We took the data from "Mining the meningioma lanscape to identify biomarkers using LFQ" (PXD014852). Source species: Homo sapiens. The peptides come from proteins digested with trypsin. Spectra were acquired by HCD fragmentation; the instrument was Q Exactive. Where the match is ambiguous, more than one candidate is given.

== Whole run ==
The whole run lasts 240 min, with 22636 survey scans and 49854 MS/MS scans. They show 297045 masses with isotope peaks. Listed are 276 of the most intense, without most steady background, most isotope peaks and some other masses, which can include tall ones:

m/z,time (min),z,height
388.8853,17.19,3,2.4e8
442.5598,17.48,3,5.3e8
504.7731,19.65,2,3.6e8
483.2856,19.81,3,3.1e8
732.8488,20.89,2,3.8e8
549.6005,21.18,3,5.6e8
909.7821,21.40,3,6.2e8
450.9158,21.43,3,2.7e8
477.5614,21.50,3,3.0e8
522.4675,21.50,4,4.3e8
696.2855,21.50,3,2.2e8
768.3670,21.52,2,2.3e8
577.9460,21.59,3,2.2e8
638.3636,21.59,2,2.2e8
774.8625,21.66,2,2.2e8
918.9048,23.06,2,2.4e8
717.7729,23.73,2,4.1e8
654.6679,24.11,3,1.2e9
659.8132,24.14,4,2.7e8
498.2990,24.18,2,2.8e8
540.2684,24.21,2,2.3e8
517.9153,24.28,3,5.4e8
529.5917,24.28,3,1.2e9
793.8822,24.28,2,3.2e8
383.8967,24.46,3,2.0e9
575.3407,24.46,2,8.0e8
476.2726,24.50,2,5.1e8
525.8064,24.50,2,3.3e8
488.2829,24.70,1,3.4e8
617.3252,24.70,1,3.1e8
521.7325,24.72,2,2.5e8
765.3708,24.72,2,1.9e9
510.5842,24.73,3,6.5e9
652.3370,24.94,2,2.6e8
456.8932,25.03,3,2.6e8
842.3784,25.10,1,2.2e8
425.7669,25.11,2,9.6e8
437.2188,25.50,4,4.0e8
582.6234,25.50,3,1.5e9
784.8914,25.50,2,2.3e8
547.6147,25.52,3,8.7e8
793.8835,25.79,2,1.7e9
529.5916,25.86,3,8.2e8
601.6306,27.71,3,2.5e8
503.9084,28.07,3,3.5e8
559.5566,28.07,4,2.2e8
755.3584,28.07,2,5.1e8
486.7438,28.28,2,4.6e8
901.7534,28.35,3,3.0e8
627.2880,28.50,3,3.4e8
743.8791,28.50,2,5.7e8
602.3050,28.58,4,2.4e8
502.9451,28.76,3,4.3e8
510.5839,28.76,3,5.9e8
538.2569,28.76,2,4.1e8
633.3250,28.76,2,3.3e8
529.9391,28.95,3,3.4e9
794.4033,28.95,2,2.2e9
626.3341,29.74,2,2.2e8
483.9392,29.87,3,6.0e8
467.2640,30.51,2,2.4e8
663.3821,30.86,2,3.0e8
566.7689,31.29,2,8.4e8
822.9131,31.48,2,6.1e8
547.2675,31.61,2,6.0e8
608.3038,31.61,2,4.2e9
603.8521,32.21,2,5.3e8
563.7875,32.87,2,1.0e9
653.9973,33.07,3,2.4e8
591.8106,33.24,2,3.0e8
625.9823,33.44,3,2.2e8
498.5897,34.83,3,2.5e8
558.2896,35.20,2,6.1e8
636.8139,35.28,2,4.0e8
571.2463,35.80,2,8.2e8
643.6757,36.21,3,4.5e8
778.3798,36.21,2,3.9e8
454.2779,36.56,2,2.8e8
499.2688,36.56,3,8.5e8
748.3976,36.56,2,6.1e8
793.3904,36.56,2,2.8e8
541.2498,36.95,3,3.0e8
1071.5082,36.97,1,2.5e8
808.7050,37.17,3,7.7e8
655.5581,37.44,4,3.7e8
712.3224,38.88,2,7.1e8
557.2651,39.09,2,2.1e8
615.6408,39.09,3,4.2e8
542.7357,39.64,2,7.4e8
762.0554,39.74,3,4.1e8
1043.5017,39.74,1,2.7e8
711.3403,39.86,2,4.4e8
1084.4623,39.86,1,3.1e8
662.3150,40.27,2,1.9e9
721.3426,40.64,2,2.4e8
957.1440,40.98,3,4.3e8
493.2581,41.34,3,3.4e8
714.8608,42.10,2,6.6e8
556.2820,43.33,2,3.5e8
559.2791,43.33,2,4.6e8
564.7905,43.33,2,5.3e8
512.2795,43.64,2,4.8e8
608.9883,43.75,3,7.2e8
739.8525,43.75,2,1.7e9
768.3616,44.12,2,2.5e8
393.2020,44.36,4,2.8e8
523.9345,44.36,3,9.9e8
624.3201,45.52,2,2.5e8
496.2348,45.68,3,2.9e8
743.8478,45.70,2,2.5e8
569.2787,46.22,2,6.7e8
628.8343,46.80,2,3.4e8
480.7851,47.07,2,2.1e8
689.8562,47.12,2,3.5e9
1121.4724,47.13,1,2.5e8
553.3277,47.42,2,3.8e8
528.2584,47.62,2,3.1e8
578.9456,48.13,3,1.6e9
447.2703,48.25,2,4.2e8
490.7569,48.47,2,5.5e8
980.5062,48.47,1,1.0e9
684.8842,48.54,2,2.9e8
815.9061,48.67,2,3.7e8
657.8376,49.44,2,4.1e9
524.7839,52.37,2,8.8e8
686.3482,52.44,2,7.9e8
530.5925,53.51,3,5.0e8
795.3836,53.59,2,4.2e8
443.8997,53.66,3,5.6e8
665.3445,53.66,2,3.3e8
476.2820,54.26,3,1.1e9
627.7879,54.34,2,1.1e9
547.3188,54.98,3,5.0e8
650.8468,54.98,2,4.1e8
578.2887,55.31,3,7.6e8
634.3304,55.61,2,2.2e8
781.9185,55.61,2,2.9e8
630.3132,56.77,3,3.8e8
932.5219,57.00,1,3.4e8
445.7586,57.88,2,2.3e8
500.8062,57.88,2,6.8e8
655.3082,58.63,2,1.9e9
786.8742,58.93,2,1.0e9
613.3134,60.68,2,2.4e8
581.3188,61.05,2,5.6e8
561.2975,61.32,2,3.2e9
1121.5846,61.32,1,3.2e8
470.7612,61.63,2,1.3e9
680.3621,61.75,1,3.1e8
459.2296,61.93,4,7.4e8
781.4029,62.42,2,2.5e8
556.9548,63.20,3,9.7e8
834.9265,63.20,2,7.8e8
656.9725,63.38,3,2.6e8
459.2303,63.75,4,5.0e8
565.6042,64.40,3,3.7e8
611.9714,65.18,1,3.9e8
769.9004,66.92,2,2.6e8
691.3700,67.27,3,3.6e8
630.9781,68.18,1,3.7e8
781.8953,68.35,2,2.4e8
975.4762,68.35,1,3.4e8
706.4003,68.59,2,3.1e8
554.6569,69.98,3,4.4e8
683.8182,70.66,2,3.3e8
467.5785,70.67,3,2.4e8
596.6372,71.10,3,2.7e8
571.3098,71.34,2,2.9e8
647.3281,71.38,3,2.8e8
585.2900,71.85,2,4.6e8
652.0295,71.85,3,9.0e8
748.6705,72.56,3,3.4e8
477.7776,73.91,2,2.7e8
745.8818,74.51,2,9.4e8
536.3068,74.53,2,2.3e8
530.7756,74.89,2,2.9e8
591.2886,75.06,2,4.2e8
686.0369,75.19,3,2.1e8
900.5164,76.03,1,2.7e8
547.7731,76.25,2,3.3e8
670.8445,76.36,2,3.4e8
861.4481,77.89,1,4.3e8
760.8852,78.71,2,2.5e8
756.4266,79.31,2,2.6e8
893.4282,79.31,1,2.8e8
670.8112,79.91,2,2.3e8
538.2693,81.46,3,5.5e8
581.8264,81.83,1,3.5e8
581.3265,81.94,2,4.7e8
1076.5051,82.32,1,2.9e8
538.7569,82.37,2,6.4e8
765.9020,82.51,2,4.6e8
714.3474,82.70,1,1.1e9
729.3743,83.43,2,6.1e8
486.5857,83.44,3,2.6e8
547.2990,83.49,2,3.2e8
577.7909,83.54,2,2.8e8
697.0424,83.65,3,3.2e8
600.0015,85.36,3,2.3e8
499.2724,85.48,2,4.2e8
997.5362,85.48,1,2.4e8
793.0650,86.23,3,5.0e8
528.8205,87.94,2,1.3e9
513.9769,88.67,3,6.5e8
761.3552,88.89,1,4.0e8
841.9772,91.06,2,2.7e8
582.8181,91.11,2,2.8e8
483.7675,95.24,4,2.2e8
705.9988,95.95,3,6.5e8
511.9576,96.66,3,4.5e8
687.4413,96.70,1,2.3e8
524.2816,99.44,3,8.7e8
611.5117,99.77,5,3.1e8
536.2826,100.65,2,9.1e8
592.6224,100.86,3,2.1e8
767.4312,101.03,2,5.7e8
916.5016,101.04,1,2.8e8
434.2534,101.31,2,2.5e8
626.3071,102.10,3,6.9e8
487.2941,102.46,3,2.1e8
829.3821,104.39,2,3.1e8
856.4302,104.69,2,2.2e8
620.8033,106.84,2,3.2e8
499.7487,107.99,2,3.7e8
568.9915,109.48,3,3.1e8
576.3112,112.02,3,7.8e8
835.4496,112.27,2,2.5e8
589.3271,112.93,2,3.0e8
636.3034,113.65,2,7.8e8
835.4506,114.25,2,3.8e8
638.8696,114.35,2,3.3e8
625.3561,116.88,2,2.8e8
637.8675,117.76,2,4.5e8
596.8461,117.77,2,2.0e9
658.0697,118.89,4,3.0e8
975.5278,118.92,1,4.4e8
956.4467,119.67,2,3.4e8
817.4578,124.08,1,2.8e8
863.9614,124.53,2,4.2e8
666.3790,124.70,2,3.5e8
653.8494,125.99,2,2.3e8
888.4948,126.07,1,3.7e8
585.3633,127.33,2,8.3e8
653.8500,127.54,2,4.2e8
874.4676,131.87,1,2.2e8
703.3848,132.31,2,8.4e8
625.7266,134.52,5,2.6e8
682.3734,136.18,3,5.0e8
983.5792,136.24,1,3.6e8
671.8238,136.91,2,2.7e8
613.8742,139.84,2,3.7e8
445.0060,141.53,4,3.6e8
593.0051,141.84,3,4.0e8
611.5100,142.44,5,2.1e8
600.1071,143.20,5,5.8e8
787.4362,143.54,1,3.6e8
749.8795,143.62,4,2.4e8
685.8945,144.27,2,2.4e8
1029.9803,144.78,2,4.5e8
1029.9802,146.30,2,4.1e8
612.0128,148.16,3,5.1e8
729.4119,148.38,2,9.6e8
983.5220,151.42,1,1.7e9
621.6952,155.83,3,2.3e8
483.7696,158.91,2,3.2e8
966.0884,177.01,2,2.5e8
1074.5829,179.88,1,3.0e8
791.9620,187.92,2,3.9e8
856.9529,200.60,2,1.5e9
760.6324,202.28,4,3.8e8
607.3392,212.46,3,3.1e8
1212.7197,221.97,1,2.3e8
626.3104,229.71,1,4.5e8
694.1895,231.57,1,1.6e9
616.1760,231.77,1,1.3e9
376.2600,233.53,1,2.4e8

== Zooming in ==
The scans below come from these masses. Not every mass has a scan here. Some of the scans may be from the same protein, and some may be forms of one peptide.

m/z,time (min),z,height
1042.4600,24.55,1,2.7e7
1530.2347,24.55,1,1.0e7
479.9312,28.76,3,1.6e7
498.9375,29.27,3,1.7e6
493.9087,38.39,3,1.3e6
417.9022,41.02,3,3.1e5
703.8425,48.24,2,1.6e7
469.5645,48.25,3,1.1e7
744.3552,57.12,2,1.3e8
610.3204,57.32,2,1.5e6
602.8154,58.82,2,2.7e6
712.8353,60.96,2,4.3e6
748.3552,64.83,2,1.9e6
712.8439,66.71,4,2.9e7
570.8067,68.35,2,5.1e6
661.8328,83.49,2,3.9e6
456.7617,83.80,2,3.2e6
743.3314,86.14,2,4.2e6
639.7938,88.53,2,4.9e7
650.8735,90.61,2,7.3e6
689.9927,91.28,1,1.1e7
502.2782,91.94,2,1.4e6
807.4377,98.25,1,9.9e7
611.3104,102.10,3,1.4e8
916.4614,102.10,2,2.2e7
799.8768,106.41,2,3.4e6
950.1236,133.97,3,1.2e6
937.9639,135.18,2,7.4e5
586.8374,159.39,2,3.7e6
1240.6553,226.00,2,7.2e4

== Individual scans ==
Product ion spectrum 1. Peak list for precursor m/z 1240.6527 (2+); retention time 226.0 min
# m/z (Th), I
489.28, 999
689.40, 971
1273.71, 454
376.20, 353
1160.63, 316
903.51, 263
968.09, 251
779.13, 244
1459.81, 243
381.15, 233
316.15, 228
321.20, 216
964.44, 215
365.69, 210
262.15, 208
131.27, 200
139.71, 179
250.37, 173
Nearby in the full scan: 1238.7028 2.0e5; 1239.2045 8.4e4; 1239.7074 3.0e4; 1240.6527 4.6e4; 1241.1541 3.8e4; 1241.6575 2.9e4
Ions assigned:
* 262.15 = y(2) +SR
* 376.20 = y(3) +N
* 489.28 = y(4) +L
* 689.40 = y(6) +TV
* 903.51 = y(8) +TI
* 1160.63 = y(10) +EQ
* 1273.71 = y(11) +I
* 1459.81 = y(12) +W
* 316.15 = SDL internal
Putative IDs:
#1 YSGLASDLLTWIEQTITVLNSR 90%

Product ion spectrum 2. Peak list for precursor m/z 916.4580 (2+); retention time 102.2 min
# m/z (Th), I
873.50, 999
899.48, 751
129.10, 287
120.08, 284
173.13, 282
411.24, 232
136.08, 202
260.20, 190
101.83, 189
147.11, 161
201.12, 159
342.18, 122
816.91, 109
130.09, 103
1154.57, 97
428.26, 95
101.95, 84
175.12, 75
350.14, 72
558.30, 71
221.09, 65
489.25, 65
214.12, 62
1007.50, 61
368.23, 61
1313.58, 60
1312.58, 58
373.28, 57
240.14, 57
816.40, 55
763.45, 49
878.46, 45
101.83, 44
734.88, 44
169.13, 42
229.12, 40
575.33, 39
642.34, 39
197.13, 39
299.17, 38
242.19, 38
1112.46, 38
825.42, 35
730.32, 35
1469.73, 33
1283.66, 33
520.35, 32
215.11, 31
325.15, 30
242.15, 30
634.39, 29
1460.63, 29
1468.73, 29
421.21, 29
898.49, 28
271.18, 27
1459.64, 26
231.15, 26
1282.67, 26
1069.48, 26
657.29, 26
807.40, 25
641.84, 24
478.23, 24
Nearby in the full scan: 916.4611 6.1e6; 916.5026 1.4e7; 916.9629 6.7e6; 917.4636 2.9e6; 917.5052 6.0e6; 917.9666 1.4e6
Ions assigned:
* 147.11 = y(1) +K
* 260.20 = y(2) +L
* 373.28 = y(3) +I
* 520.35 = y(4) +F
* 634.39 = y(5) +N
* 763.45 = y(6) +E
* 878.46 = y(7) +D
* 1007.50 = y(8) +E
* 1154.57 = y(9) +F
* 1282.67 = y(10) +K
* 641.84 = y(10)++
* 1468.73 = y(12) +GE
* 734.88 = y(12)++
* 816.40 = y(13)++ +Y
* 201.12 = b(2) +SI
* 421.21 = b(4) +YG
* 825.42 = b(7) +EKF
* 1069.48 = b(9) +ED
* 1312.58 = b(11) +EN
* 1459.64 = b(12) +F
* 730.32 = b(12)++
* 129.10 = y(1)-H2O
* 130.09 = y(1)-NH3
* 242.19 = y(2)-H2O
* 807.40 = b(7)-H2O
* 173.13 = a(2)
* 350.14 = YGE internal
* 478.23 = YGEK internal
* 120.08 = imm(F)
* 136.08 = imm(Y)
* 1283.66 = y(10) isotope
* 1313.58 = b(11) isotope
* 1460.63 = b(12) isotope
* 1469.73 = y(12) isotope
Putative IDs:
#1 SIYGEKFEDENFILK 99%

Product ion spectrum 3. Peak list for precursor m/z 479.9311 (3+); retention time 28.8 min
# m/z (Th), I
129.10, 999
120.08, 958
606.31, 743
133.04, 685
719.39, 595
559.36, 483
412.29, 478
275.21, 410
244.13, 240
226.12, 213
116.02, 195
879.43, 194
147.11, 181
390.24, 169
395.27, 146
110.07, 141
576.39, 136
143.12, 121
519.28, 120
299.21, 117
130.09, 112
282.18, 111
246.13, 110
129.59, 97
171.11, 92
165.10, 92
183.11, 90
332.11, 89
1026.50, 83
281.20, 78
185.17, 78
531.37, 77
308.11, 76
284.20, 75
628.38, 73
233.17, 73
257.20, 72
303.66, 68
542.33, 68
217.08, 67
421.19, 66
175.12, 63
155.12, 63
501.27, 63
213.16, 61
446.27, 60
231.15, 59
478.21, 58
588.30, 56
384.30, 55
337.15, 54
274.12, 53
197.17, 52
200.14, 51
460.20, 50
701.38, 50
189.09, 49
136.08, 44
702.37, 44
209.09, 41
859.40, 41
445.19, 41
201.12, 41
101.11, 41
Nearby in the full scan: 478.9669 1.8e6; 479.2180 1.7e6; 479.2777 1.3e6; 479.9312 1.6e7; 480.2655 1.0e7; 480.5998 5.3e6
Ions assigned:
* 147.11 = y(1) +K
* 275.21 = y(2) +K
* 390.24 = y(3) +D
* 519.28 = y(4) +E
* 606.31 = y(5) +S
* 303.66 = y(5)++
* 879.43 = y(7) +C[+57.0215]L
* 1026.50 = y(8) +F
* 200.14 = b(2) +KA
* 299.21 = b(3) +V
* 412.29 = b(4) +L
* 559.36 = b(5) +F
* 719.39 = b(6) +C[+57.0215]
* 129.10 = y(1)-H2O
* 130.09 = y(1)-NH3
* 257.20 = y(2)-H2O
* 129.59 = y(2)-NH3++
* 501.27 = y(4)-H2O
* 588.30 = y(5)-H2O
* 183.11 = b(2)-NH3
* 281.20 = b(3)-H2O
* 282.18 = b(3)-NH3
* 395.27 = b(4)-NH3
* 542.33 = b(5)-NH3
* 701.38 = b(6)-H2O
* 702.37 = b(6)-NH3
* 101.11 = a(1)
* 384.30 = a(4)
* 531.37 = a(5)
* 143.12 = AV-CO internal
* 171.11 = AV internal
* 185.17 = VL-CO internal
* 189.09 = SE-CO internal
* 201.12 = LS internal
* 213.16 = VL internal
* 217.08 = SE internal
* 244.13 = DK internal
* 246.13 = C[+57.0215]L-CO internal
* 274.12 = C[+57.0215]L internal
* 284.20 = AVL internal
* 308.11 = FC[+57.0215] internal
* 332.11 = SED internal
* 421.19 = LFC[+57.0215] internal
* 445.19 = LSED internal
* 460.20 = SEDK internal
* 120.08 = imm(F)
* 133.04 = imm(C(cam))
Putative IDs:
#1 KAVLFC[+57.0215]LSEDKK 99%

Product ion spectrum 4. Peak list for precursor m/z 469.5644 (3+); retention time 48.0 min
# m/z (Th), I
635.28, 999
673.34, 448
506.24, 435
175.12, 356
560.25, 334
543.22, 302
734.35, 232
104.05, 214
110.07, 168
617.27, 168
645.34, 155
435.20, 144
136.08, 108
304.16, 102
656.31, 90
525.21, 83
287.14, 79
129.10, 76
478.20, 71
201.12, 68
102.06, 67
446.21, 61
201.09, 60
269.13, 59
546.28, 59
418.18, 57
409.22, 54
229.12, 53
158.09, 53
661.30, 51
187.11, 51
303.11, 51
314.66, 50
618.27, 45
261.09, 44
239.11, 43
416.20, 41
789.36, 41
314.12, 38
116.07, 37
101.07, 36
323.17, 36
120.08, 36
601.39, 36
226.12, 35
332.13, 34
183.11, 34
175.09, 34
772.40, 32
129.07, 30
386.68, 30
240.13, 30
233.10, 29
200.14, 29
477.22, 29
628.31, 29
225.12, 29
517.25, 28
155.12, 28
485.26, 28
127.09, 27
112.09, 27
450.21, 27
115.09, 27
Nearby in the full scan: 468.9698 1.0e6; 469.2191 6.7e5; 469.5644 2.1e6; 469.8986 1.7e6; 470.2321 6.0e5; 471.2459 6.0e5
Ions assigned:
* 175.12 = y(1) +R
* 304.16 = y(2) +E
* 435.20 = y(3) +M
* 506.24 = y(4) +A
* 635.28 = y(5) +E
* 734.35 = y(6) +V
* 446.21 = b(4)
* 560.25 = b(5) +N
* 673.34 = b(6) +I
* 772.40 = b(7) +V
* 158.09 = y(1)-NH3
* 287.14 = y(2)-NH3
* 418.18 = y(3)-NH3
* 617.27 = y(5)-H2O
* 240.13 = b(2)-H2O
* 543.22 = b(5)-NH3
* 656.31 = b(6)-NH3
* 645.34 = a(6)
* 201.09 = EA internal
* 201.12 = VE-CO internal
* 229.12 = VE internal
* 233.10 = ME-CO internal
* 261.09 = ME internal
* 303.11 = GMN internal
* 314.12 = EAM-H2O internal
* 332.13 = EAM internal
* 416.20 = GMNI internal
* 102.06 = imm(E)
* 104.05 = imm(M)
* 112.09 = imm(R-NH3)
Putative IDs:
#1 KEGMNIVEAMER 99%

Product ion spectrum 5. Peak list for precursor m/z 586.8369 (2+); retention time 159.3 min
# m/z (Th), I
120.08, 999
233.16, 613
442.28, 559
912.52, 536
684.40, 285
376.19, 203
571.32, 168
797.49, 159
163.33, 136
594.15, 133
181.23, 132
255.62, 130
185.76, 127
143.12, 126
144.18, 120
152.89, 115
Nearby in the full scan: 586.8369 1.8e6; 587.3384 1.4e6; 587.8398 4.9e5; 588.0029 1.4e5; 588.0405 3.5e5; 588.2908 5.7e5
Ions assigned:
* 442.28 = y(4)
* 571.32 = y(5) +E
* 684.40 = y(6) +L
* 797.49 = y(7) +L
* 912.52 = y(8) +D
* 376.19 = b(3) +FLD
* 233.16 = a(2)
* 120.08 = imm(F)
Putative IDs:
#1 FLDLLEPLGR 99%

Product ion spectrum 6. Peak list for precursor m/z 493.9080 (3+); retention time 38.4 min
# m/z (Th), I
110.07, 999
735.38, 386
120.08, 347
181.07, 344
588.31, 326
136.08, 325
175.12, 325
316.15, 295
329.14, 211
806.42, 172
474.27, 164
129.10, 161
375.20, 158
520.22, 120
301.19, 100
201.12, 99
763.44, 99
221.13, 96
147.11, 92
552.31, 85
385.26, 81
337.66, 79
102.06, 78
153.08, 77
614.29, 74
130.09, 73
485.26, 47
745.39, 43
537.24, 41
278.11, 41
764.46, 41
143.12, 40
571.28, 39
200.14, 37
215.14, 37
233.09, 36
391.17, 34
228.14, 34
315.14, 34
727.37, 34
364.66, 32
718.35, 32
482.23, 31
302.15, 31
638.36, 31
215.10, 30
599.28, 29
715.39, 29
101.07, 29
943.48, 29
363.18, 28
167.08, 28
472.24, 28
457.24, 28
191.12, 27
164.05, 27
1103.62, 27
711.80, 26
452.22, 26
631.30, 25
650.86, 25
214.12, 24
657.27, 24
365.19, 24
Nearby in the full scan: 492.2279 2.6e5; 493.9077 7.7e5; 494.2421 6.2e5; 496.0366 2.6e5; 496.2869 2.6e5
Ions assigned:
* 175.12 = y(1) +R
* 375.20 = y(3) +AE
* 474.27 = y(4) +V
* 588.31 = y(5) +N
* 735.38 = y(6) +F
* 806.42 = y(7) +A
* 943.48 = y(8) +H
* 472.24 = y(8)++
* 181.07 = b(1) +[+43.0058]-H
* 537.24 = b(4) +NLE
* 337.66 = b(5)++ +H
* 457.24 = y(4)-NH3
* 571.28 = y(5)-NH3
* 718.35 = y(6)-NH3
* 391.17 = b(3)-NH3
* 520.22 = b(4)-NH3
* 657.27 = b(5)-NH3
* 329.14 = b(5)-NH3++
* 364.66 = b(6)-NH3++
* 153.08 = a(1)
* 200.14 = NL-CO internal
* 214.12 = NV internal
* 228.14 = NL internal
* 102.06 = imm(E)
* 110.07 = imm(H)
* 120.08 = imm(F)
Putative IDs:
#1 [+43.0058]-HNLEHAFNVAER 90%

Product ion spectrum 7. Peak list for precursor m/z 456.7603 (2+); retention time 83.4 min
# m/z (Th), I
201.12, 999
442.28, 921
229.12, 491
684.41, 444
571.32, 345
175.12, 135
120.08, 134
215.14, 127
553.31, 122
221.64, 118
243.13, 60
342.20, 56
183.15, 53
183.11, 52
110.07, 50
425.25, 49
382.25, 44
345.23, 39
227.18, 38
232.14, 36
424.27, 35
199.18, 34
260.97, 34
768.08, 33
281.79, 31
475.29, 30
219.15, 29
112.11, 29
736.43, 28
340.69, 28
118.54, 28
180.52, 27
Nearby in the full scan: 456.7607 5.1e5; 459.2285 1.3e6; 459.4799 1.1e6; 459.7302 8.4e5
Compared with scan 5, the neutral mass is about 260.15 Da lighter. Recurring here: that scan's y(4), y(5) and y(6).
Ions assigned:
* 175.12 = y(1) +R
* 232.14 = y(2) +G
* 345.23 = y(3) +L
* 442.28 = y(4) +P
* 221.64 = y(4)++
* 571.32 = y(5) +E
* 684.41 = y(6) +L
* 229.12 = b(2) +DL
* 342.20 = b(3) +L
* 424.27 = y(4)-H2O
* 425.25 = y(4)-NH3
* 553.31 = y(5)-H2O
* 201.12 = a(2)
* 199.18 = LL-CO internal
* 215.14 = LE-CO internal
* 227.18 = LL internal
* 243.13 = LE internal
Putative IDs:
#1 DLLEPLGR 99%

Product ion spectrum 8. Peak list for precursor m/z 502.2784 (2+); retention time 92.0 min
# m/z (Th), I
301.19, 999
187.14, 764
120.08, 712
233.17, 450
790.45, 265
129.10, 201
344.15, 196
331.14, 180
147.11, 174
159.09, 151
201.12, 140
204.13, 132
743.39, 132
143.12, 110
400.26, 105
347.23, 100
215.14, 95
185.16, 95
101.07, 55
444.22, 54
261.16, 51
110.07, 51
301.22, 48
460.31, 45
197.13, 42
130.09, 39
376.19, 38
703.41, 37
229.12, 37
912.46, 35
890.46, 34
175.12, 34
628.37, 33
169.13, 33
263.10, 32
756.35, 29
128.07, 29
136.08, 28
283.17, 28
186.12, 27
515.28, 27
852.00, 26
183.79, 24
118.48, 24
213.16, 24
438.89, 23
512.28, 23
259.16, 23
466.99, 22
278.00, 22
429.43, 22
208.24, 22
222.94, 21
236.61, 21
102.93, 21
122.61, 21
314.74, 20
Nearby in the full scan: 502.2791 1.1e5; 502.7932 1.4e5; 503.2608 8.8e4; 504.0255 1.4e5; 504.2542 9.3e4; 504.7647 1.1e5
Ions assigned:
* 147.11 = y(1) +K
* 204.13 = y(2) +G
* 301.19 = y(3) +P
* 400.26 = y(4) +V
* 515.28 = y(5) +D
* 628.37 = y(6) +I
* 743.39 = y(7) +D
* 890.46 = y(8) +F
* 261.16 = b(2) +LF
* 376.19 = b(3) +D
* 129.10 = y(1)-H2O
* 130.09 = y(1)-NH3
* 186.12 = y(2)-H2O
* 283.17 = y(3)-H2O
* 233.17 = a(2)
* 169.13 = VP-CO internal
* 197.13 = VP internal
* 201.12 = DI-CO internal
* 229.12 = DI internal
* 263.10 = FD internal
* 344.15 = DID internal
* 120.08 = imm(F)
Putative IDs:
#1 LFDIDVPGK 99%

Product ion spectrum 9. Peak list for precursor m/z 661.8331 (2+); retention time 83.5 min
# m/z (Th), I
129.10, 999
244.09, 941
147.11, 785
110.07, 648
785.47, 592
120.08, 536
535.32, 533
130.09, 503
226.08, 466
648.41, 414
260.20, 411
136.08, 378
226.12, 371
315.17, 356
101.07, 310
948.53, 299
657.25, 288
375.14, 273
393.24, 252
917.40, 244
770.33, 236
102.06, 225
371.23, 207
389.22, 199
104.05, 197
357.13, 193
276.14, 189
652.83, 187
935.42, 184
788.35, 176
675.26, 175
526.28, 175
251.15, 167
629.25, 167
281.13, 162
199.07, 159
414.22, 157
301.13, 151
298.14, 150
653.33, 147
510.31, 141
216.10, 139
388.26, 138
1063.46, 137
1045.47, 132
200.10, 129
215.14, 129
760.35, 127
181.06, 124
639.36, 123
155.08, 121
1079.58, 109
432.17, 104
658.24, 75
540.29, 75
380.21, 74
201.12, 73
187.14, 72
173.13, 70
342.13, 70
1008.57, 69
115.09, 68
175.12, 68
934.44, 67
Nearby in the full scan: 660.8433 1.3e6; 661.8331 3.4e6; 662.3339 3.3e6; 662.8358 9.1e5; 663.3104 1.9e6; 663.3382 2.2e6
Ions assigned:
* 147.11 = y(1) +K
* 260.20 = y(2) +L
* 388.26 = y(3) +Q
* 535.32 = y(4) +F
* 648.41 = y(5) +L
* 785.47 = y(6) +H
* 393.24 = y(6)++
* 948.53 = y(7) +Y
* 1079.58 = y(8) +M
* 540.29 = y(8)++
* 244.09 = b(2) +EN
* 375.14 = b(3) +M
* 675.26 = b(5) +YH
* 788.35 = b(6) +L
* 935.42 = b(7) +F
* 1063.46 = b(8) +Q
* 129.10 = y(1)-H2O
* 130.09 = y(1)-NH3
* 371.23 = y(3)-NH3
* 226.08 = b(2)-H2O
* 357.13 = b(3)-H2O
* 657.25 = b(5)-H2O
* 770.33 = b(6)-H2O
* 917.40 = b(7)-H2O
* 1045.47 = b(8)-H2O
* 102.06 = a(1)
* 216.10 = a(2)
* 760.35 = a(6)
* 652.83 = precursor-H2O++
* 653.33 = precursor-NH3++
* 251.15 = HL internal
* 276.14 = FQ internal
* 301.13 = YH internal
* 389.22 = LFQ internal
* 414.22 = YHL internal
* 432.17 = MYH internal
* 526.28 = HLFQ internal
* 101.07 = imm(Q)
* 104.05 = imm(M)
* 110.07 = imm(H)
* 120.08 = imm(F)
* 136.08 = imm(Y)
Putative IDs:
#1 ENMYHLFQLK 99%

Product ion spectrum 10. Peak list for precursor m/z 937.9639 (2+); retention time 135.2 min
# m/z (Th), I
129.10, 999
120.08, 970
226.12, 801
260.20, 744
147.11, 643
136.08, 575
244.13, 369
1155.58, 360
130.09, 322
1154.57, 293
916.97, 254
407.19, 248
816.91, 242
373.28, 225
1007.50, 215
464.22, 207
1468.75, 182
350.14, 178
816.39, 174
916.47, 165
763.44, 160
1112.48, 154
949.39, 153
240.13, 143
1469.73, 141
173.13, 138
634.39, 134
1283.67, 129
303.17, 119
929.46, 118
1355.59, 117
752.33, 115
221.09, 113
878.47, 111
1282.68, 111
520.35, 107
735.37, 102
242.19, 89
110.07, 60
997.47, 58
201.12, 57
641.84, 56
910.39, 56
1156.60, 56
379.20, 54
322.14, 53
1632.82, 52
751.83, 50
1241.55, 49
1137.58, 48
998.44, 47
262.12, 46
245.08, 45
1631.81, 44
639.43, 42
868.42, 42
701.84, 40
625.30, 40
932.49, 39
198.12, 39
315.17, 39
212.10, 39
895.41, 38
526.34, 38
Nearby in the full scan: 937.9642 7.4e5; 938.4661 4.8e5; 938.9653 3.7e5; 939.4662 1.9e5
Relative to scan 2, the neutral mass is about 43.01 Da heavier. Shared peaks include that scan's y(6), y(7), y(8), y(9), y(10), y(10)++, y(12) and y(13)++. Shifted by that mass: scan 2's b(2) to 244.13, b(4) to 464.22, b(7) to 868.42, b(9) to 1112.48, b(11) to 1355.59.
Ions assigned:
* 147.11 = y(1) +K
* 260.20 = y(2) +L
* 373.28 = y(3) +I
* 520.35 = y(4) +F
* 634.39 = y(5) +N
* 763.44 = y(6) +E
* 878.47 = y(7) +D
* 1007.50 = y(8) +E
* 1154.57 = y(9) +F
* 1282.68 = y(10) +K
* 641.84 = y(10)++
* 1468.75 = y(12) +GE
* 1631.81 = y(13) +Y
* 816.39 = y(13)++
* 244.13 = b(2) +[+43.0058]-SI
* 407.19 = b(3) +Y
* 464.22 = b(4) +G
* 868.42 = b(7) +EKF
* 997.47 = b(8) +E
* 1112.48 = b(9) +D
* 1241.55 = b(10) +E
* 1355.59 = b(11) +N
* 751.83 = b(12)++ +F
* 129.10 = y(1)-H2O
* 130.09 = y(1)-NH3
* 242.19 = y(2)-H2O
* 226.12 = b(2)-H2O
* 379.20 = a(3)
* 929.46 = precursor-NH3++
* 221.09 = YG internal
* 245.08 = ED internal
* 262.12 = NF internal
* 315.17 = GEK internal
* 350.14 = YGE internal
* 120.08 = imm(F)
* 136.08 = imm(Y)
* 1155.58 = y(9) isotope
* 1283.67 = y(10) isotope
* 1632.82 = y(13) isotope
Putative IDs:
#1 [+43.0058]-SIYGEKFEDENFILK 90%

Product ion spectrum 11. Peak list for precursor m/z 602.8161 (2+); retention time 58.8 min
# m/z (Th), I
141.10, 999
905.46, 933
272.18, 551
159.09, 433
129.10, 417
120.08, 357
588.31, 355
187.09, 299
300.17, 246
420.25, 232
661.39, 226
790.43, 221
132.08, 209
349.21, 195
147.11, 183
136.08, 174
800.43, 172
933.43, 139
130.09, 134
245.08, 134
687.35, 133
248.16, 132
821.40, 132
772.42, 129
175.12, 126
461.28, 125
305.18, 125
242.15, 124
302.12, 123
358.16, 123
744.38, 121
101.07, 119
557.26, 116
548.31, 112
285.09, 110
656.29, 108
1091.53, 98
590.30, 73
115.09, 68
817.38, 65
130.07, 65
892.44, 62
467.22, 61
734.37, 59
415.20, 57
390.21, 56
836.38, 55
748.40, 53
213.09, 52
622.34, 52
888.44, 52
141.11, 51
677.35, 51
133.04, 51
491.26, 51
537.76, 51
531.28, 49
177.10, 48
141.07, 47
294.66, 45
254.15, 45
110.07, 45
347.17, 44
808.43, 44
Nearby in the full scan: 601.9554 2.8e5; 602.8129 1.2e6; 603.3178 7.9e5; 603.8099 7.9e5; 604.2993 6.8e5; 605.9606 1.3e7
Ions assigned:
* 147.11 = y(1) +K
* 248.16 = y(2) +T
* 349.21 = y(3) +T
* 420.25 = y(4) +A
* 548.31 = y(5) +Q
* 661.39 = y(6) +L
* 790.43 = y(7) +E
* 905.46 = y(8) +D
* 1091.53 = y(9) +W
* 300.17 = b(2) +LW
* 415.20 = b(3) +D
* 129.10 = y(1)-H2O
* 130.09 = y(1)-NH3
* 531.28 = y(5)-NH3
* 772.42 = y(7)-H2O
* 888.44 = y(8)-NH3
* 537.76 = y(9)-NH3++
* 272.18 = a(2)
* 358.16 = DEL internal
* 101.07 = imm(Q)
* 159.09 = imm(W)
Putative IDs:
#1 LWDELQATTK 99%

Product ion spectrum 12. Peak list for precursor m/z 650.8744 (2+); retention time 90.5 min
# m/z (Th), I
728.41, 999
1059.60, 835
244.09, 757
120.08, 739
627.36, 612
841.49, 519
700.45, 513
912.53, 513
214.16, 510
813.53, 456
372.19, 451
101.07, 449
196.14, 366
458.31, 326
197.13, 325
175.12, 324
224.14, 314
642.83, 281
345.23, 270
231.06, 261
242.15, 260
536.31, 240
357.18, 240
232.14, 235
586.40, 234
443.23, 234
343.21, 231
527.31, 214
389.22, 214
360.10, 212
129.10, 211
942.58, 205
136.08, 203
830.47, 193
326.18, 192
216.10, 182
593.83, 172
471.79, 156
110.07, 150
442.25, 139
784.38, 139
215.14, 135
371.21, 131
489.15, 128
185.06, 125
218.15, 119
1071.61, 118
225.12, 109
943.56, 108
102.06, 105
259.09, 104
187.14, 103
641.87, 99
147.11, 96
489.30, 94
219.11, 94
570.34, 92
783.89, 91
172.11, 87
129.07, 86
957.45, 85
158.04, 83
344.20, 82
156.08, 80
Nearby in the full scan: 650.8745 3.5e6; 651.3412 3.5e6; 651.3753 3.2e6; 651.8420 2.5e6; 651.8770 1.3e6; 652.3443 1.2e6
Ions assigned:
* 175.12 = y(1) +R
* 343.21 = y(3) +PA
* 570.34 = y(5) +VQ
* 627.36 = y(6) +G
* 728.41 = y(7) +T
* 841.49 = y(8) +L
* 912.53 = y(9) +A
* 1059.60 = y(10) +F
* 242.15 = b(2) +QL
* 389.22 = b(3) +F
* 830.47 = b(8)
* 326.18 = y(3)-NH3
* 224.14 = b(2)-H2O
* 225.12 = b(2)-NH3
* 371.21 = b(3)-H2O
* 372.19 = b(3)-NH3
* 442.25 = b(4)-H2O
* 443.23 = b(4)-NH3
* 101.07 = a(1)
* 214.16 = a(2)
* 641.87 = precursor-H2O++
* 187.14 = LT-CO internal
* 197.13 = LT-H2O internal
* 215.14 = LT internal
* 219.11 = FA internal
* 120.08 = imm(F)
Putative IDs:
#1 QLFALTGVQPAR 99%

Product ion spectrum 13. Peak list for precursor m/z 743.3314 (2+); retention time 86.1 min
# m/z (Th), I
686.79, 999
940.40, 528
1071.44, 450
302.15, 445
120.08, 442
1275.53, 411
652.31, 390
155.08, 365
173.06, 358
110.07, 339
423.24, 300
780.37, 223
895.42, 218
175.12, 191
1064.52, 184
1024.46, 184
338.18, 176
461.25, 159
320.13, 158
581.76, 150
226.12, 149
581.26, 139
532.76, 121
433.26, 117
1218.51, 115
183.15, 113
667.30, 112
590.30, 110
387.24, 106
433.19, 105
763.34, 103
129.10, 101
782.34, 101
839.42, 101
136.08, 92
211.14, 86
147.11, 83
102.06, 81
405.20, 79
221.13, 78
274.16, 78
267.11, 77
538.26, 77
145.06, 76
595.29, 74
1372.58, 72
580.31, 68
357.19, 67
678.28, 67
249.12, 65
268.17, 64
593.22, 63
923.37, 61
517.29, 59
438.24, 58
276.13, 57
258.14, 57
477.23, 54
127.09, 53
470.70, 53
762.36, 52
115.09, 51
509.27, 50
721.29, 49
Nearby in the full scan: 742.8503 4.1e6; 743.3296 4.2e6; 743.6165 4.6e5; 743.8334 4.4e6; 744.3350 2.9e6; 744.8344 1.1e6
Ions assigned:
* 175.12 = y(1) +R
* 423.24 = y(3) +FT
* 538.26 = y(4) +D
* 595.29 = y(5) +G
* 652.31 = y(6) +G
* 780.37 = y(7) +Q
* 940.40 = y(8) +C[+57.0215]
* 470.70 = y(8)++
* 1071.44 = y(9) +M
* 1218.51 = y(10) +F
* 1275.53 = y(11) +G
* 1372.58 = y(12) +P
* 686.79 = y(12)++
* 211.14 = b(2) +IP
* 268.17 = b(3) +G
* 762.36 = y(7)-H2O
* 763.34 = y(7)-NH3
* 923.37 = y(8)-NH3
* 678.28 = y(12)-NH3++
* 183.15 = a(2)
* 127.09 = PG-CO internal
* 145.06 = GD-CO internal
* 155.08 = PG internal
* 173.06 = GD internal
* 221.13 = FT-CO internal
* 249.12 = FT internal
* 302.15 = PGF internal
* 320.13 = GDF internal
* 433.19 = PGFM internal
* 593.22 = PGFMC[+57.0215] internal
* 120.08 = imm(F)
Putative IDs:
#1 IPGFMC[+57.0215]QGGDFTR 99%

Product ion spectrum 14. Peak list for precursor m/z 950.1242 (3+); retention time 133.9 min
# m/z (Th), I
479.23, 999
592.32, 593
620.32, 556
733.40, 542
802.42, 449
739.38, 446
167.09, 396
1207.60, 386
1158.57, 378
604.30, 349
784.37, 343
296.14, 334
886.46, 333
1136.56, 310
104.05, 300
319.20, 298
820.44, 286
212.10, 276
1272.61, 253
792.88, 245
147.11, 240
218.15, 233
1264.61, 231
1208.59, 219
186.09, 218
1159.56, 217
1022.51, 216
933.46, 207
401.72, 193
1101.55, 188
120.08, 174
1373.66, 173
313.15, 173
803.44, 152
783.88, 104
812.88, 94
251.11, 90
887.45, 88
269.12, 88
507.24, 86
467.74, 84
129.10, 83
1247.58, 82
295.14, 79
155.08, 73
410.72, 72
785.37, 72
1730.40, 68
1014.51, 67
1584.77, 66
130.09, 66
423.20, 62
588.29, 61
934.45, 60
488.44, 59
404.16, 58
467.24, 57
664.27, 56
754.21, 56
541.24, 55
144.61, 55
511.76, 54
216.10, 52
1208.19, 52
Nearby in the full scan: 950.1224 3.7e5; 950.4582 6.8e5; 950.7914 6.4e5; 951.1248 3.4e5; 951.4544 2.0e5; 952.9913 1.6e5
Ions assigned:
* 147.11 = y(1) +K
* 218.15 = y(2) +A
* 319.20 = y(3) +T
* 479.23 = y(4) +C[+57.0215]
* 592.32 = y(5) +I
* 739.38 = y(6) +F
* 886.46 = y(7) +F
* 1014.51 = y(8) +Q
* 1101.55 = y(9) +S
* 1158.57 = y(10) +G
* 1272.61 = y(11) +N
* 1373.66 = y(12) +T
* 1584.77 = y(14) +PN
* 792.88 = y(14)++
* 296.14 = b(2) +H[+57.0215]T
* 507.24 = b(5) +GPG
* 620.32 = b(6) +I
* 733.40 = b(7) +L
* 820.44 = b(8) +S
* 410.72 = b(8)++
* 1022.51 = b(10) +MA
* 511.76 = b(10)++
* 1136.56 = b(11) +N
* 1207.60 = b(12) +A
* 604.30 = b(12)++
* 1264.61 = b(13) +G
* 129.10 = y(1)-H2O
* 130.09 = y(1)-NH3
* 783.88 = y(14)-H2O++
* 784.37 = y(14)-NH3++
* 812.88 = y(15)-NH3++
* 802.42 = b(8)-H2O
* 401.72 = b(8)-H2O++
* 933.46 = b(9)-H2O
* 467.24 = b(9)-H2O++
* 1247.58 = b(13)-NH3
* 167.09 = a(1)
* 155.08 = GP internal
* 186.09 = AN internal
* 212.10 = PN internal
* 216.10 = NT internal
* 269.12 = GPN internal
* 295.14 = PNT-H2O internal
* 313.15 = PNT internal
* 404.16 = SMAN internal
* 423.20 = QFF internal
* 104.05 = imm(M)
* 120.08 = imm(F)
Putative IDs:
#1 H[+57.0215]TGPGILSMANAGPNTNGSQFFIC[+57.0215]TAK 55%
#2 [+57.0215]-HTGPGILSMANAGPNTNGSQFFIC[+57.0215]TAK 10%

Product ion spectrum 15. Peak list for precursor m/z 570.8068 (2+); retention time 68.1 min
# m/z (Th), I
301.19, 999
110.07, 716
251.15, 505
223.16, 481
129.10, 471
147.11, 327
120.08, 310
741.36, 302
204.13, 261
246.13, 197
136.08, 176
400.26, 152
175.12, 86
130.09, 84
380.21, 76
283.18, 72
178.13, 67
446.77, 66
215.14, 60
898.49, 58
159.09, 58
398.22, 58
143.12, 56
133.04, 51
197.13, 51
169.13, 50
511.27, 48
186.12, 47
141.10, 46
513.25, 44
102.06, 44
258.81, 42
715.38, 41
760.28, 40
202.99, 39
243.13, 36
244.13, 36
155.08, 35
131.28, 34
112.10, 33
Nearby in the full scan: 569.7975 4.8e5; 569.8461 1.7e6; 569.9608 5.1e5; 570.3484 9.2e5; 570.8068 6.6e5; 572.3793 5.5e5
Relative to scan 8, this peptide measures about 137.06 Da heavier. The peaks in common include scan 8's y(1), y(2), y(3) and y(4). Shifted by that mass: that scan's b(2) to 398.22 (b(3) here), b(3) to 513.25 (b(4) here).
Ions assigned:
* 147.11 = y(1) +K
* 204.13 = y(2) +G
* 301.19 = y(3) +P
* 400.26 = y(4) +V
* 251.15 = b(2) +HL
* 398.22 = b(3) +F
* 513.25 = b(4) +D
* 741.36 = b(6) +ID
* 129.10 = y(1)-H2O
* 130.09 = y(1)-NH3
* 186.12 = y(2)-H2O
* 283.18 = y(3)-H2O
* 380.21 = b(3)-H2O
* 223.16 = a(2)
* 155.08 = PG internal
* 169.13 = VP-CO internal
* 197.13 = VP internal
* 110.07 = imm(H)
* 120.08 = imm(F)
Putative IDs:
#1 HLFDIDVPGK 99%

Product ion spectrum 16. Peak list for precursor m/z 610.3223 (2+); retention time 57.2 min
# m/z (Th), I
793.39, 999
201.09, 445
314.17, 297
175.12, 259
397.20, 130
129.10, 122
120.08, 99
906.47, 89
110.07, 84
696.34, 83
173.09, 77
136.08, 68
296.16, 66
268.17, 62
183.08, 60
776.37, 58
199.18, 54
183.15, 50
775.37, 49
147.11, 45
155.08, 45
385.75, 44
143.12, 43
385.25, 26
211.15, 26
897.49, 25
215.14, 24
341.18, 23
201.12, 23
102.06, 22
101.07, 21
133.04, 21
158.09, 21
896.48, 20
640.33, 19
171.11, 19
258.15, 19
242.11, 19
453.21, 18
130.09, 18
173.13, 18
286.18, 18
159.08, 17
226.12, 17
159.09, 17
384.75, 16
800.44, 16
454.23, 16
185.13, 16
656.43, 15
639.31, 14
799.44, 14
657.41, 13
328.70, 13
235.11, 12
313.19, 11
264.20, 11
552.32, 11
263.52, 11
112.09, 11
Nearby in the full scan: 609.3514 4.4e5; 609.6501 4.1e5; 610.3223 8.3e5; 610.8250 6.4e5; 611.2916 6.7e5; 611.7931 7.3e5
Ions assigned:
* 175.12 = y(1) +R
* 453.21 = y(3) +YD
* 639.31 = y(5) +SV
* 696.34 = y(6) +G
* 793.39 = y(7) +P
* 397.20 = y(7)++
* 906.47 = y(8) +I
* 201.09 = b(2) +EA
* 314.17 = b(3) +I
* 158.09 = y(1)-NH3
* 775.37 = y(7)-H2O
* 776.37 = y(7)-NH3
* 183.08 = b(2)-H2O
* 296.16 = b(3)-H2O
* 102.06 = a(1)
* 173.09 = a(2)
* 286.18 = a(3)
* 155.08 = PG internal
* 183.15 = IP-CO internal
* 185.13 = AI internal
* 211.15 = IP internal
* 242.11 = PGS internal
* 268.17 = IPG internal
* 341.18 = PGSV internal
* 112.09 = imm(R-NH3)
* 136.08 = imm(Y)
Putative IDs:
#1 EAIIPGSVYDR 99%

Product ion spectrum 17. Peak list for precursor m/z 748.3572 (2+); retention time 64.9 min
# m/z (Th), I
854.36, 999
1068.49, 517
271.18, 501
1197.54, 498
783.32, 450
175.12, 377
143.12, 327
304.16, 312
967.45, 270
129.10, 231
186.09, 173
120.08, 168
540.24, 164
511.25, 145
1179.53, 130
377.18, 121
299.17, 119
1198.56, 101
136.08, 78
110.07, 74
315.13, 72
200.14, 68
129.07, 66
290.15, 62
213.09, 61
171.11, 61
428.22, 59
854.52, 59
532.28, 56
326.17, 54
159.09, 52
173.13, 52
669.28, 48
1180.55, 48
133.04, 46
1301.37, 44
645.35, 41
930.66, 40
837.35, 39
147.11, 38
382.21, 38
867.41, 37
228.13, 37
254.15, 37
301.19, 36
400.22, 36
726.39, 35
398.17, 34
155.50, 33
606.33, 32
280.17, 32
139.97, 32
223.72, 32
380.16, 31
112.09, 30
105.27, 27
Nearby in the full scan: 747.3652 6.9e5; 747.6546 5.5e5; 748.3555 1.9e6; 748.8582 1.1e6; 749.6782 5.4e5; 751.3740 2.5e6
Ions assigned:
* 175.12 = y(1) +R
* 290.15 = y(2) +D
* 377.18 = y(3) +S
* 540.24 = y(4) +Y
* 669.28 = y(5) +E
* 783.32 = y(6) +N
* 854.36 = y(7) +A
* 967.45 = y(8) +I
* 1068.49 = y(9) +T
* 1197.54 = y(10) +E
* 129.07 = b(2) +AG
* 186.09 = b(3) +G
* 299.17 = b(4) +I
* 428.22 = b(5) +E
* 1179.53 = y(10)-H2O
* 511.25 = b(6)-H2O
* 271.18 = a(4)
* 400.22 = a(5)
* 143.12 = GI-CO internal
* 171.11 = GI internal
* 228.13 = GGI internal
* 315.13 = ANE internal
* 112.09 = imm(R-NH3)
* 136.08 = imm(Y)
Putative IDs:
#1 AGGIETIANEYSDR 99%

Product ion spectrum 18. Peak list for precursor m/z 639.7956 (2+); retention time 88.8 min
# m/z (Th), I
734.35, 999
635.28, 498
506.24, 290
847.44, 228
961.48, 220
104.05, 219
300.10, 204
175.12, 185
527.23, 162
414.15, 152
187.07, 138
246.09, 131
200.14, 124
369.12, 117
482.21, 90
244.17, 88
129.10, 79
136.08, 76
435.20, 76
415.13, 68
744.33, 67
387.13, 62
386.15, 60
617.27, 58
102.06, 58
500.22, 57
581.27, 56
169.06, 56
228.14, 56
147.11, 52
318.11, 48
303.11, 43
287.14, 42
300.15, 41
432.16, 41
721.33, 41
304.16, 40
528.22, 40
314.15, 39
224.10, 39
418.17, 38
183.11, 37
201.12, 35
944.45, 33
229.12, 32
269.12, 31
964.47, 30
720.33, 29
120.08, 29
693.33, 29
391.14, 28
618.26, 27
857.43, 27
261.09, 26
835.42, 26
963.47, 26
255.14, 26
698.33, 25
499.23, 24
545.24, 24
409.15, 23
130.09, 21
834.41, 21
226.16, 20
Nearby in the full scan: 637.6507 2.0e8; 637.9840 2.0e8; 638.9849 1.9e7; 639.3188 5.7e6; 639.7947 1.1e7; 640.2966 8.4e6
Against scan 4, this peptide measures about 128.09 Da lighter. Shared peaks include that scan's y(1), y(2), y(3), y(4), y(5) and y(6). Moved by the same mass: scan 4's b(4) to 318.11 (b(3) here), b(5) to 432.16 (b(4) here), b(6) to 545.24 (b(5) here).
Ions assigned:
* 175.12 = y(1) +R
* 304.16 = y(2) +E
* 435.20 = y(3) +M
* 506.24 = y(4) +A
* 635.28 = y(5) +E
* 734.35 = y(6) +V
* 847.44 = y(7) +I
* 961.48 = y(8) +N
* 187.07 = b(2) +EG
* 318.11 = b(3) +M
* 432.16 = b(4) +N
* 545.24 = b(5) +I
* 287.14 = y(2)-NH3
* 418.17 = y(3)-NH3
* 617.27 = y(5)-H2O
* 618.26 = y(5)-NH3
* 944.45 = y(8)-NH3
* 169.06 = b(2)-H2O
* 300.10 = b(3)-H2O
* 414.15 = b(4)-H2O
* 415.13 = b(4)-NH3
* 527.23 = b(5)-H2O
* 102.06 = a(1)
* 200.14 = NI-CO internal
* 201.12 = VE-CO internal
* 228.14 = NI internal
* 229.12 = VE internal
* 246.09 = MN internal
* 261.09 = ME internal
* 300.15 = VEA internal
* 303.11 = GMN internal
* 104.05 = imm(M)
Putative IDs:
#1 EGMNIVEAMER 99%

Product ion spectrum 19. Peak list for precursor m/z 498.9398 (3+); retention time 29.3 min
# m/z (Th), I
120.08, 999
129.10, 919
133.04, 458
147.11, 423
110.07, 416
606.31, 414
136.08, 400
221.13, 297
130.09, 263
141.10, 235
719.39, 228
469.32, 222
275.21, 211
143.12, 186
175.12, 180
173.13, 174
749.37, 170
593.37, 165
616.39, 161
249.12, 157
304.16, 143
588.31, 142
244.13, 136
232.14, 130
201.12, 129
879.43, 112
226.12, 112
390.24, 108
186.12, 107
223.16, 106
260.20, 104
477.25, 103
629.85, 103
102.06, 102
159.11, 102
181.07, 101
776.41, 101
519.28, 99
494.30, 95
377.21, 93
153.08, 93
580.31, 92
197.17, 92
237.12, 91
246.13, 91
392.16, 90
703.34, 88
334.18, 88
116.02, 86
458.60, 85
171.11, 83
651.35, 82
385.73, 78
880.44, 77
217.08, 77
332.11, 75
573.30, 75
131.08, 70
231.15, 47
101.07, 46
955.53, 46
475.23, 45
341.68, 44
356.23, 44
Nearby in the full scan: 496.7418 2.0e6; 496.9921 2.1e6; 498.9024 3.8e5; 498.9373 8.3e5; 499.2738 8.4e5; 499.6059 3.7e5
Against scan 3, this peptide measures about 57.03 Da heavier. The peaks in common include scan 3's y(1), y(2), y(3), y(4), y(5) and y(7). Moved by the same mass: that scan's b(3) to 356.23, b(4) to 469.32, b(5) to 616.39, b(6) to 776.41.
Ions assigned:
* 147.11 = y(1) +K
* 275.21 = y(2) +K
* 390.24 = y(3) +D
* 519.28 = y(4) +E
* 606.31 = y(5) +S
* 719.39 = y(6) +L
* 879.43 = y(7) +C[+57.0215]
* 186.12 = b(1) +[+57.0215]-K
* 356.23 = b(3) +AV
* 469.32 = b(4) +L
* 616.39 = b(5) +F
* 776.41 = b(6) +C[+57.0215]
* 129.10 = y(1)-H2O
* 130.09 = y(1)-NH3
* 332.11 = SED internal
* 102.06 = imm(E)
* 120.08 = imm(F)
* 133.04 = imm(C(cam))
Putative IDs:
#1 [+57.0215]-KAVLFC[+57.0215]LSEDKK 80%
#2 K[+57.0215]AVLFC[+57.0215]LSEDKK 5%

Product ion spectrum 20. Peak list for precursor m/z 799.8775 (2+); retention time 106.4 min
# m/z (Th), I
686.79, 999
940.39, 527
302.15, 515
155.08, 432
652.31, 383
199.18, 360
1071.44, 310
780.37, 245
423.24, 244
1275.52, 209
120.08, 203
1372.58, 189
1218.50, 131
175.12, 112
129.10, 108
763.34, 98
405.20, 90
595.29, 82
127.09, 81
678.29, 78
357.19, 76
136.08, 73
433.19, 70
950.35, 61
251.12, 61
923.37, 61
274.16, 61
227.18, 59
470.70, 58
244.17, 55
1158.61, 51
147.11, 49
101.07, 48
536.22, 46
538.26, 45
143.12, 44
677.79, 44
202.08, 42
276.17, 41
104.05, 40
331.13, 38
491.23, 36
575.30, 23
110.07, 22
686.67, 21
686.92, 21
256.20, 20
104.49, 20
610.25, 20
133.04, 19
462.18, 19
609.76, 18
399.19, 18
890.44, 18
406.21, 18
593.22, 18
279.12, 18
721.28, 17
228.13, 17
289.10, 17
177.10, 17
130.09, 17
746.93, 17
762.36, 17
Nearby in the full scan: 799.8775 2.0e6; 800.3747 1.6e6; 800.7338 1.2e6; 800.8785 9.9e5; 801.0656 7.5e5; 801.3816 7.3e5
Relative to scan 13, this peptide measures about 113.09 Da heavier. Shared peaks include scan 13's y(7), y(8), y(8)++, y(9), y(10), y(11), y(12) and y(12)++.
Ions assigned:
* 175.12 = y(1) +R
* 276.17 = y(2) +T
* 423.24 = y(3) +F
* 538.26 = y(4) +D
* 595.29 = y(5) +G
* 652.31 = y(6) +G
* 780.37 = y(7) +Q
* 940.39 = y(8) +C[+57.0215]
* 470.70 = y(8)++
* 1071.44 = y(9) +M
* 536.22 = y(9)++
* 1218.50 = y(10) +F
* 609.76 = y(10)++
* 1275.52 = y(11) +G
* 1372.58 = y(12) +P
* 686.79 = y(12)++
* 227.18 = b(2) +II
* 406.21 = y(3)-NH3
* 762.36 = y(7)-H2O
* 763.34 = y(7)-NH3
* 923.37 = y(8)-NH3
* 462.18 = y(8)-NH3++
* 677.79 = y(12)-H2O++
* 678.29 = y(12)-NH3++
* 199.18 = a(2)
* 127.09 = PG-CO internal
* 155.08 = PG internal
* 251.12 = FM-CO internal
* 279.12 = FM internal
* 289.10 = C[+57.0215]Q internal
* 302.15 = PGF internal
* 433.19 = PGFM internal
* 593.22 = PGFMC[+57.0215] internal
* 721.28 = PGFMC[+57.0215]Q internal
* 101.07 = imm(Q)
* 104.05 = imm(M)
* 120.08 = imm(F)
* 133.04 = imm(C(cam))
* 610.25 = y(10)++ isotope
Putative IDs:
#1 IIPGFMC[+57.0215]QGGDFTR 99%

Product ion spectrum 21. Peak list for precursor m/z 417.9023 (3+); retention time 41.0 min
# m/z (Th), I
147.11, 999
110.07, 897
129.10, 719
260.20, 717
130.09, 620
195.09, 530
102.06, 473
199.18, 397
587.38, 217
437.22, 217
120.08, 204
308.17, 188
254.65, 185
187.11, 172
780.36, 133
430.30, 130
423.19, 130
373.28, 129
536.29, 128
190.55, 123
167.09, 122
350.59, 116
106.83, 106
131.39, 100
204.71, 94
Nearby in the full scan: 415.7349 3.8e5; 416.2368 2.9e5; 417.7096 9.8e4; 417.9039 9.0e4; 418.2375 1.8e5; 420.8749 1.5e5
Ions assigned:
* 147.11 = y(1) +K
* 260.20 = y(2) +I
* 373.28 = y(3) +I
* 587.38 = y(5) +DV
* 308.17 = b(3) +LGH
* 437.22 = b(4) +E
* 536.29 = b(5) +V
* 780.36 = b(7) +ED
* 129.10 = y(1)-H2O
* 130.09 = y(1)-NH3
* 167.09 = GH-CO internal
* 195.09 = GH internal
* 102.06 = imm(E)
* 110.07 = imm(H)
Putative IDs:
#1 LGHEVEDVIIK 99%

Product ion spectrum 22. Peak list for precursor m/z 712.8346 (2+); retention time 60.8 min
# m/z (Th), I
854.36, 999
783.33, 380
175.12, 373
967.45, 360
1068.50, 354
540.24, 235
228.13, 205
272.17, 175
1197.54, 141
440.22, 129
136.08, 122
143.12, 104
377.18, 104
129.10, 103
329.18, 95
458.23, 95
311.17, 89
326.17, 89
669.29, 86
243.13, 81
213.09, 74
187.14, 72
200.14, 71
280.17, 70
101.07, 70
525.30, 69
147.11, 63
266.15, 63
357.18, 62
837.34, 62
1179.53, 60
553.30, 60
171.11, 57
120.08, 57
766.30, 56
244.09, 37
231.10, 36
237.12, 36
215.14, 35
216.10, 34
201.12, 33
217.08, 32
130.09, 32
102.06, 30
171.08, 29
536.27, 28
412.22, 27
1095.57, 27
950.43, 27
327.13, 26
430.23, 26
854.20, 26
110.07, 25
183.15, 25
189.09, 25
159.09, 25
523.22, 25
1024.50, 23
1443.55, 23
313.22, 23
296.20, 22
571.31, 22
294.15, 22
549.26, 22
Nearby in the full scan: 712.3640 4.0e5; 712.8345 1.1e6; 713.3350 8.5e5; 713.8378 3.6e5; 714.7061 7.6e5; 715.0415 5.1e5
Against scan 17, the neutral mass is about 71.05 Da lighter. Shared peaks include that scan's y(3), y(4), y(5), y(6), y(7), y(8), y(9) and y(10). Shifted by that mass: that scan's b(5) to 357.18 (b(4) here).
Ions assigned:
* 175.12 = y(1) +R
* 377.18 = y(3) +SD
* 540.24 = y(4) +Y
* 669.29 = y(5) +E
* 783.33 = y(6) +N
* 854.36 = y(7) +A
* 967.45 = y(8) +I
* 1068.50 = y(9) +T
* 1197.54 = y(10) +E
* 228.13 = b(3) +GGI
* 357.18 = b(4) +E
* 458.23 = b(5) +T
* 571.31 = b(6) +I
* 523.22 = y(4)-NH3
* 766.30 = y(6)-NH3
* 837.34 = y(7)-NH3
* 1179.53 = y(10)-H2O
* 440.22 = b(5)-H2O
* 553.30 = b(6)-H2O
* 200.14 = a(3)
* 329.18 = a(4)
* 430.23 = a(5)
* 143.12 = GI-CO internal
* 171.11 = GI internal
* 187.14 = TI-CO internal
* 213.09 = ET-H2O internal
* 215.14 = TI internal
* 216.10 = NE-CO internal
* 231.10 = ET internal
* 243.13 = IE internal
* 244.09 = NE internal
* 102.06 = imm(E)
* 136.08 = imm(Y)
Putative IDs:
#1 GGIETIANEYSDR 99%

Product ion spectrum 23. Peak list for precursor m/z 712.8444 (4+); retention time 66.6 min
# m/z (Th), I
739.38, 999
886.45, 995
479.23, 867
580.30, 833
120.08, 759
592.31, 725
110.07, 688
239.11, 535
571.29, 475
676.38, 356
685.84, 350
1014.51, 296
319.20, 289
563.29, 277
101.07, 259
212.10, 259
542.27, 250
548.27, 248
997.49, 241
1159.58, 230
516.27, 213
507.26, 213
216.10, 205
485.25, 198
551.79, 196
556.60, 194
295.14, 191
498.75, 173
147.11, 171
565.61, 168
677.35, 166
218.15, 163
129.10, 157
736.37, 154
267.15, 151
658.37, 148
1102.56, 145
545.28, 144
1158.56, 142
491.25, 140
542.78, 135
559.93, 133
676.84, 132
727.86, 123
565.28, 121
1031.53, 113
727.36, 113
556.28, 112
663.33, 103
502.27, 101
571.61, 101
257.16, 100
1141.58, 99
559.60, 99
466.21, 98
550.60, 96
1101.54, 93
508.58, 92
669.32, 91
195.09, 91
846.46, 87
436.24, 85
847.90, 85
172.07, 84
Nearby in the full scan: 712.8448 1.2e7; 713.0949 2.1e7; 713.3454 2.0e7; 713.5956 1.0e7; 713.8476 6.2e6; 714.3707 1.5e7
Ions assigned: nothing assigned
Putative IDs: no confident match

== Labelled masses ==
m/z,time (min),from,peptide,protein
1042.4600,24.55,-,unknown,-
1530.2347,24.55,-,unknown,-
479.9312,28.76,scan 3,KAVLFC[+57.0215]LSEDKK,CFL1
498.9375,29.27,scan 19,[+57.0215]-KAVLFC[+57.0215]LSEDKK (site uncertain),CFL1
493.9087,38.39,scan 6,[+43.0058]-HNLEHAFNVAER,SPTB
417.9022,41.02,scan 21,LGHEVEDVIIK,UPF1
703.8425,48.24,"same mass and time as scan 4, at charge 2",KEGMNIVEAMER,PPIA
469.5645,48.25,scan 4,KEGMNIVEAMER,PPIA
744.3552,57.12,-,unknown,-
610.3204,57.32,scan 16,EAIIPGSVYDR,UPF1
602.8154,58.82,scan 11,LWDELQATTK,SPTB
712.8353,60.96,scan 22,GGIETIANEYSDR,HSPA4 (or a close relative)
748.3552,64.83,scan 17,AGGIETIANEYSDR,HSPA4
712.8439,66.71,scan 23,unknown,-
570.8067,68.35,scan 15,HLFDIDVPGK,NIT2
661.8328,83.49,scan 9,ENMYHLFQLK,SPTB
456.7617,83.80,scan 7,DLLEPLGR,SPTB
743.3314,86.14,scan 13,IPGFMC[+57.0215]QGGDFTR,PPIA (or a close relative)
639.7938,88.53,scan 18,EGMNIVEAMER,PPIA
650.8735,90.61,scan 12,QLFALTGVQPAR,USP14
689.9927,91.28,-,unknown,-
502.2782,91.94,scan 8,LFDIDVPGK,NIT2
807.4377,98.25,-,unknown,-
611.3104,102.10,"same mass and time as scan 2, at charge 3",SIYGEKFEDENFILK,PPIA
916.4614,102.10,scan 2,SIYGEKFEDENFILK,PPIA
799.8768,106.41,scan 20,IIPGFMC[+57.0215]QGGDFTR,PPIA (or a close relative)
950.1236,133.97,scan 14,H[+57.0215]TGPGILSMANAGPNTNGSQFFIC[+57.0215]TAK (uncertain),"PPIA, if the peptide is right"
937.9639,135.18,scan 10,[+43.0058]-SIYGEKFEDENFILK,PPIA
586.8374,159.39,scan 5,FLDLLEPLGR,SPTB
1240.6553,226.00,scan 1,YSGLASDLLTWIEQTITVLNSR,SPTB

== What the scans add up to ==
- Scans 1, 5, 6, 7, 9 and 11: 6 peptides of Spectrin beta chain, erythrocytic (SPTB, P11277). These scans cover residues 232-243, 307-328, 1360-1369, 1460-1469 and 1687-1696 of its 2137 residues.
- Scans 2, 4, 10, 13, 18 and 20: 5 peptides of Peptidyl-prolyl cis-trans isomerase A (PPIA, P62937). These scans cover residues 56-69, 77-91 and 133-144 of its 165 residues. 2 of the peptides could also come from a close relative. Scan 14 may belong here too.
- Scans 8 and 15: 2 peptides of Omega-amidase NIT2 (NIT2, Q9NQR4). These scans cover residues 114-123 of its 276 residues.
- Scans 16 and 21: 2 peptides of Regulator of nonsense transcripts 1 (UPF1, Q92900). These scans cover residues 457-467 and 950-960 of its 1129 residues.
- Scans 17 and 22: 2 peptides of Heat shock 70 kDa protein 4 (HSPA4, P34932). These scans cover residues 20-33 of its 840 residues. 1 of the peptides could also come from a close relative.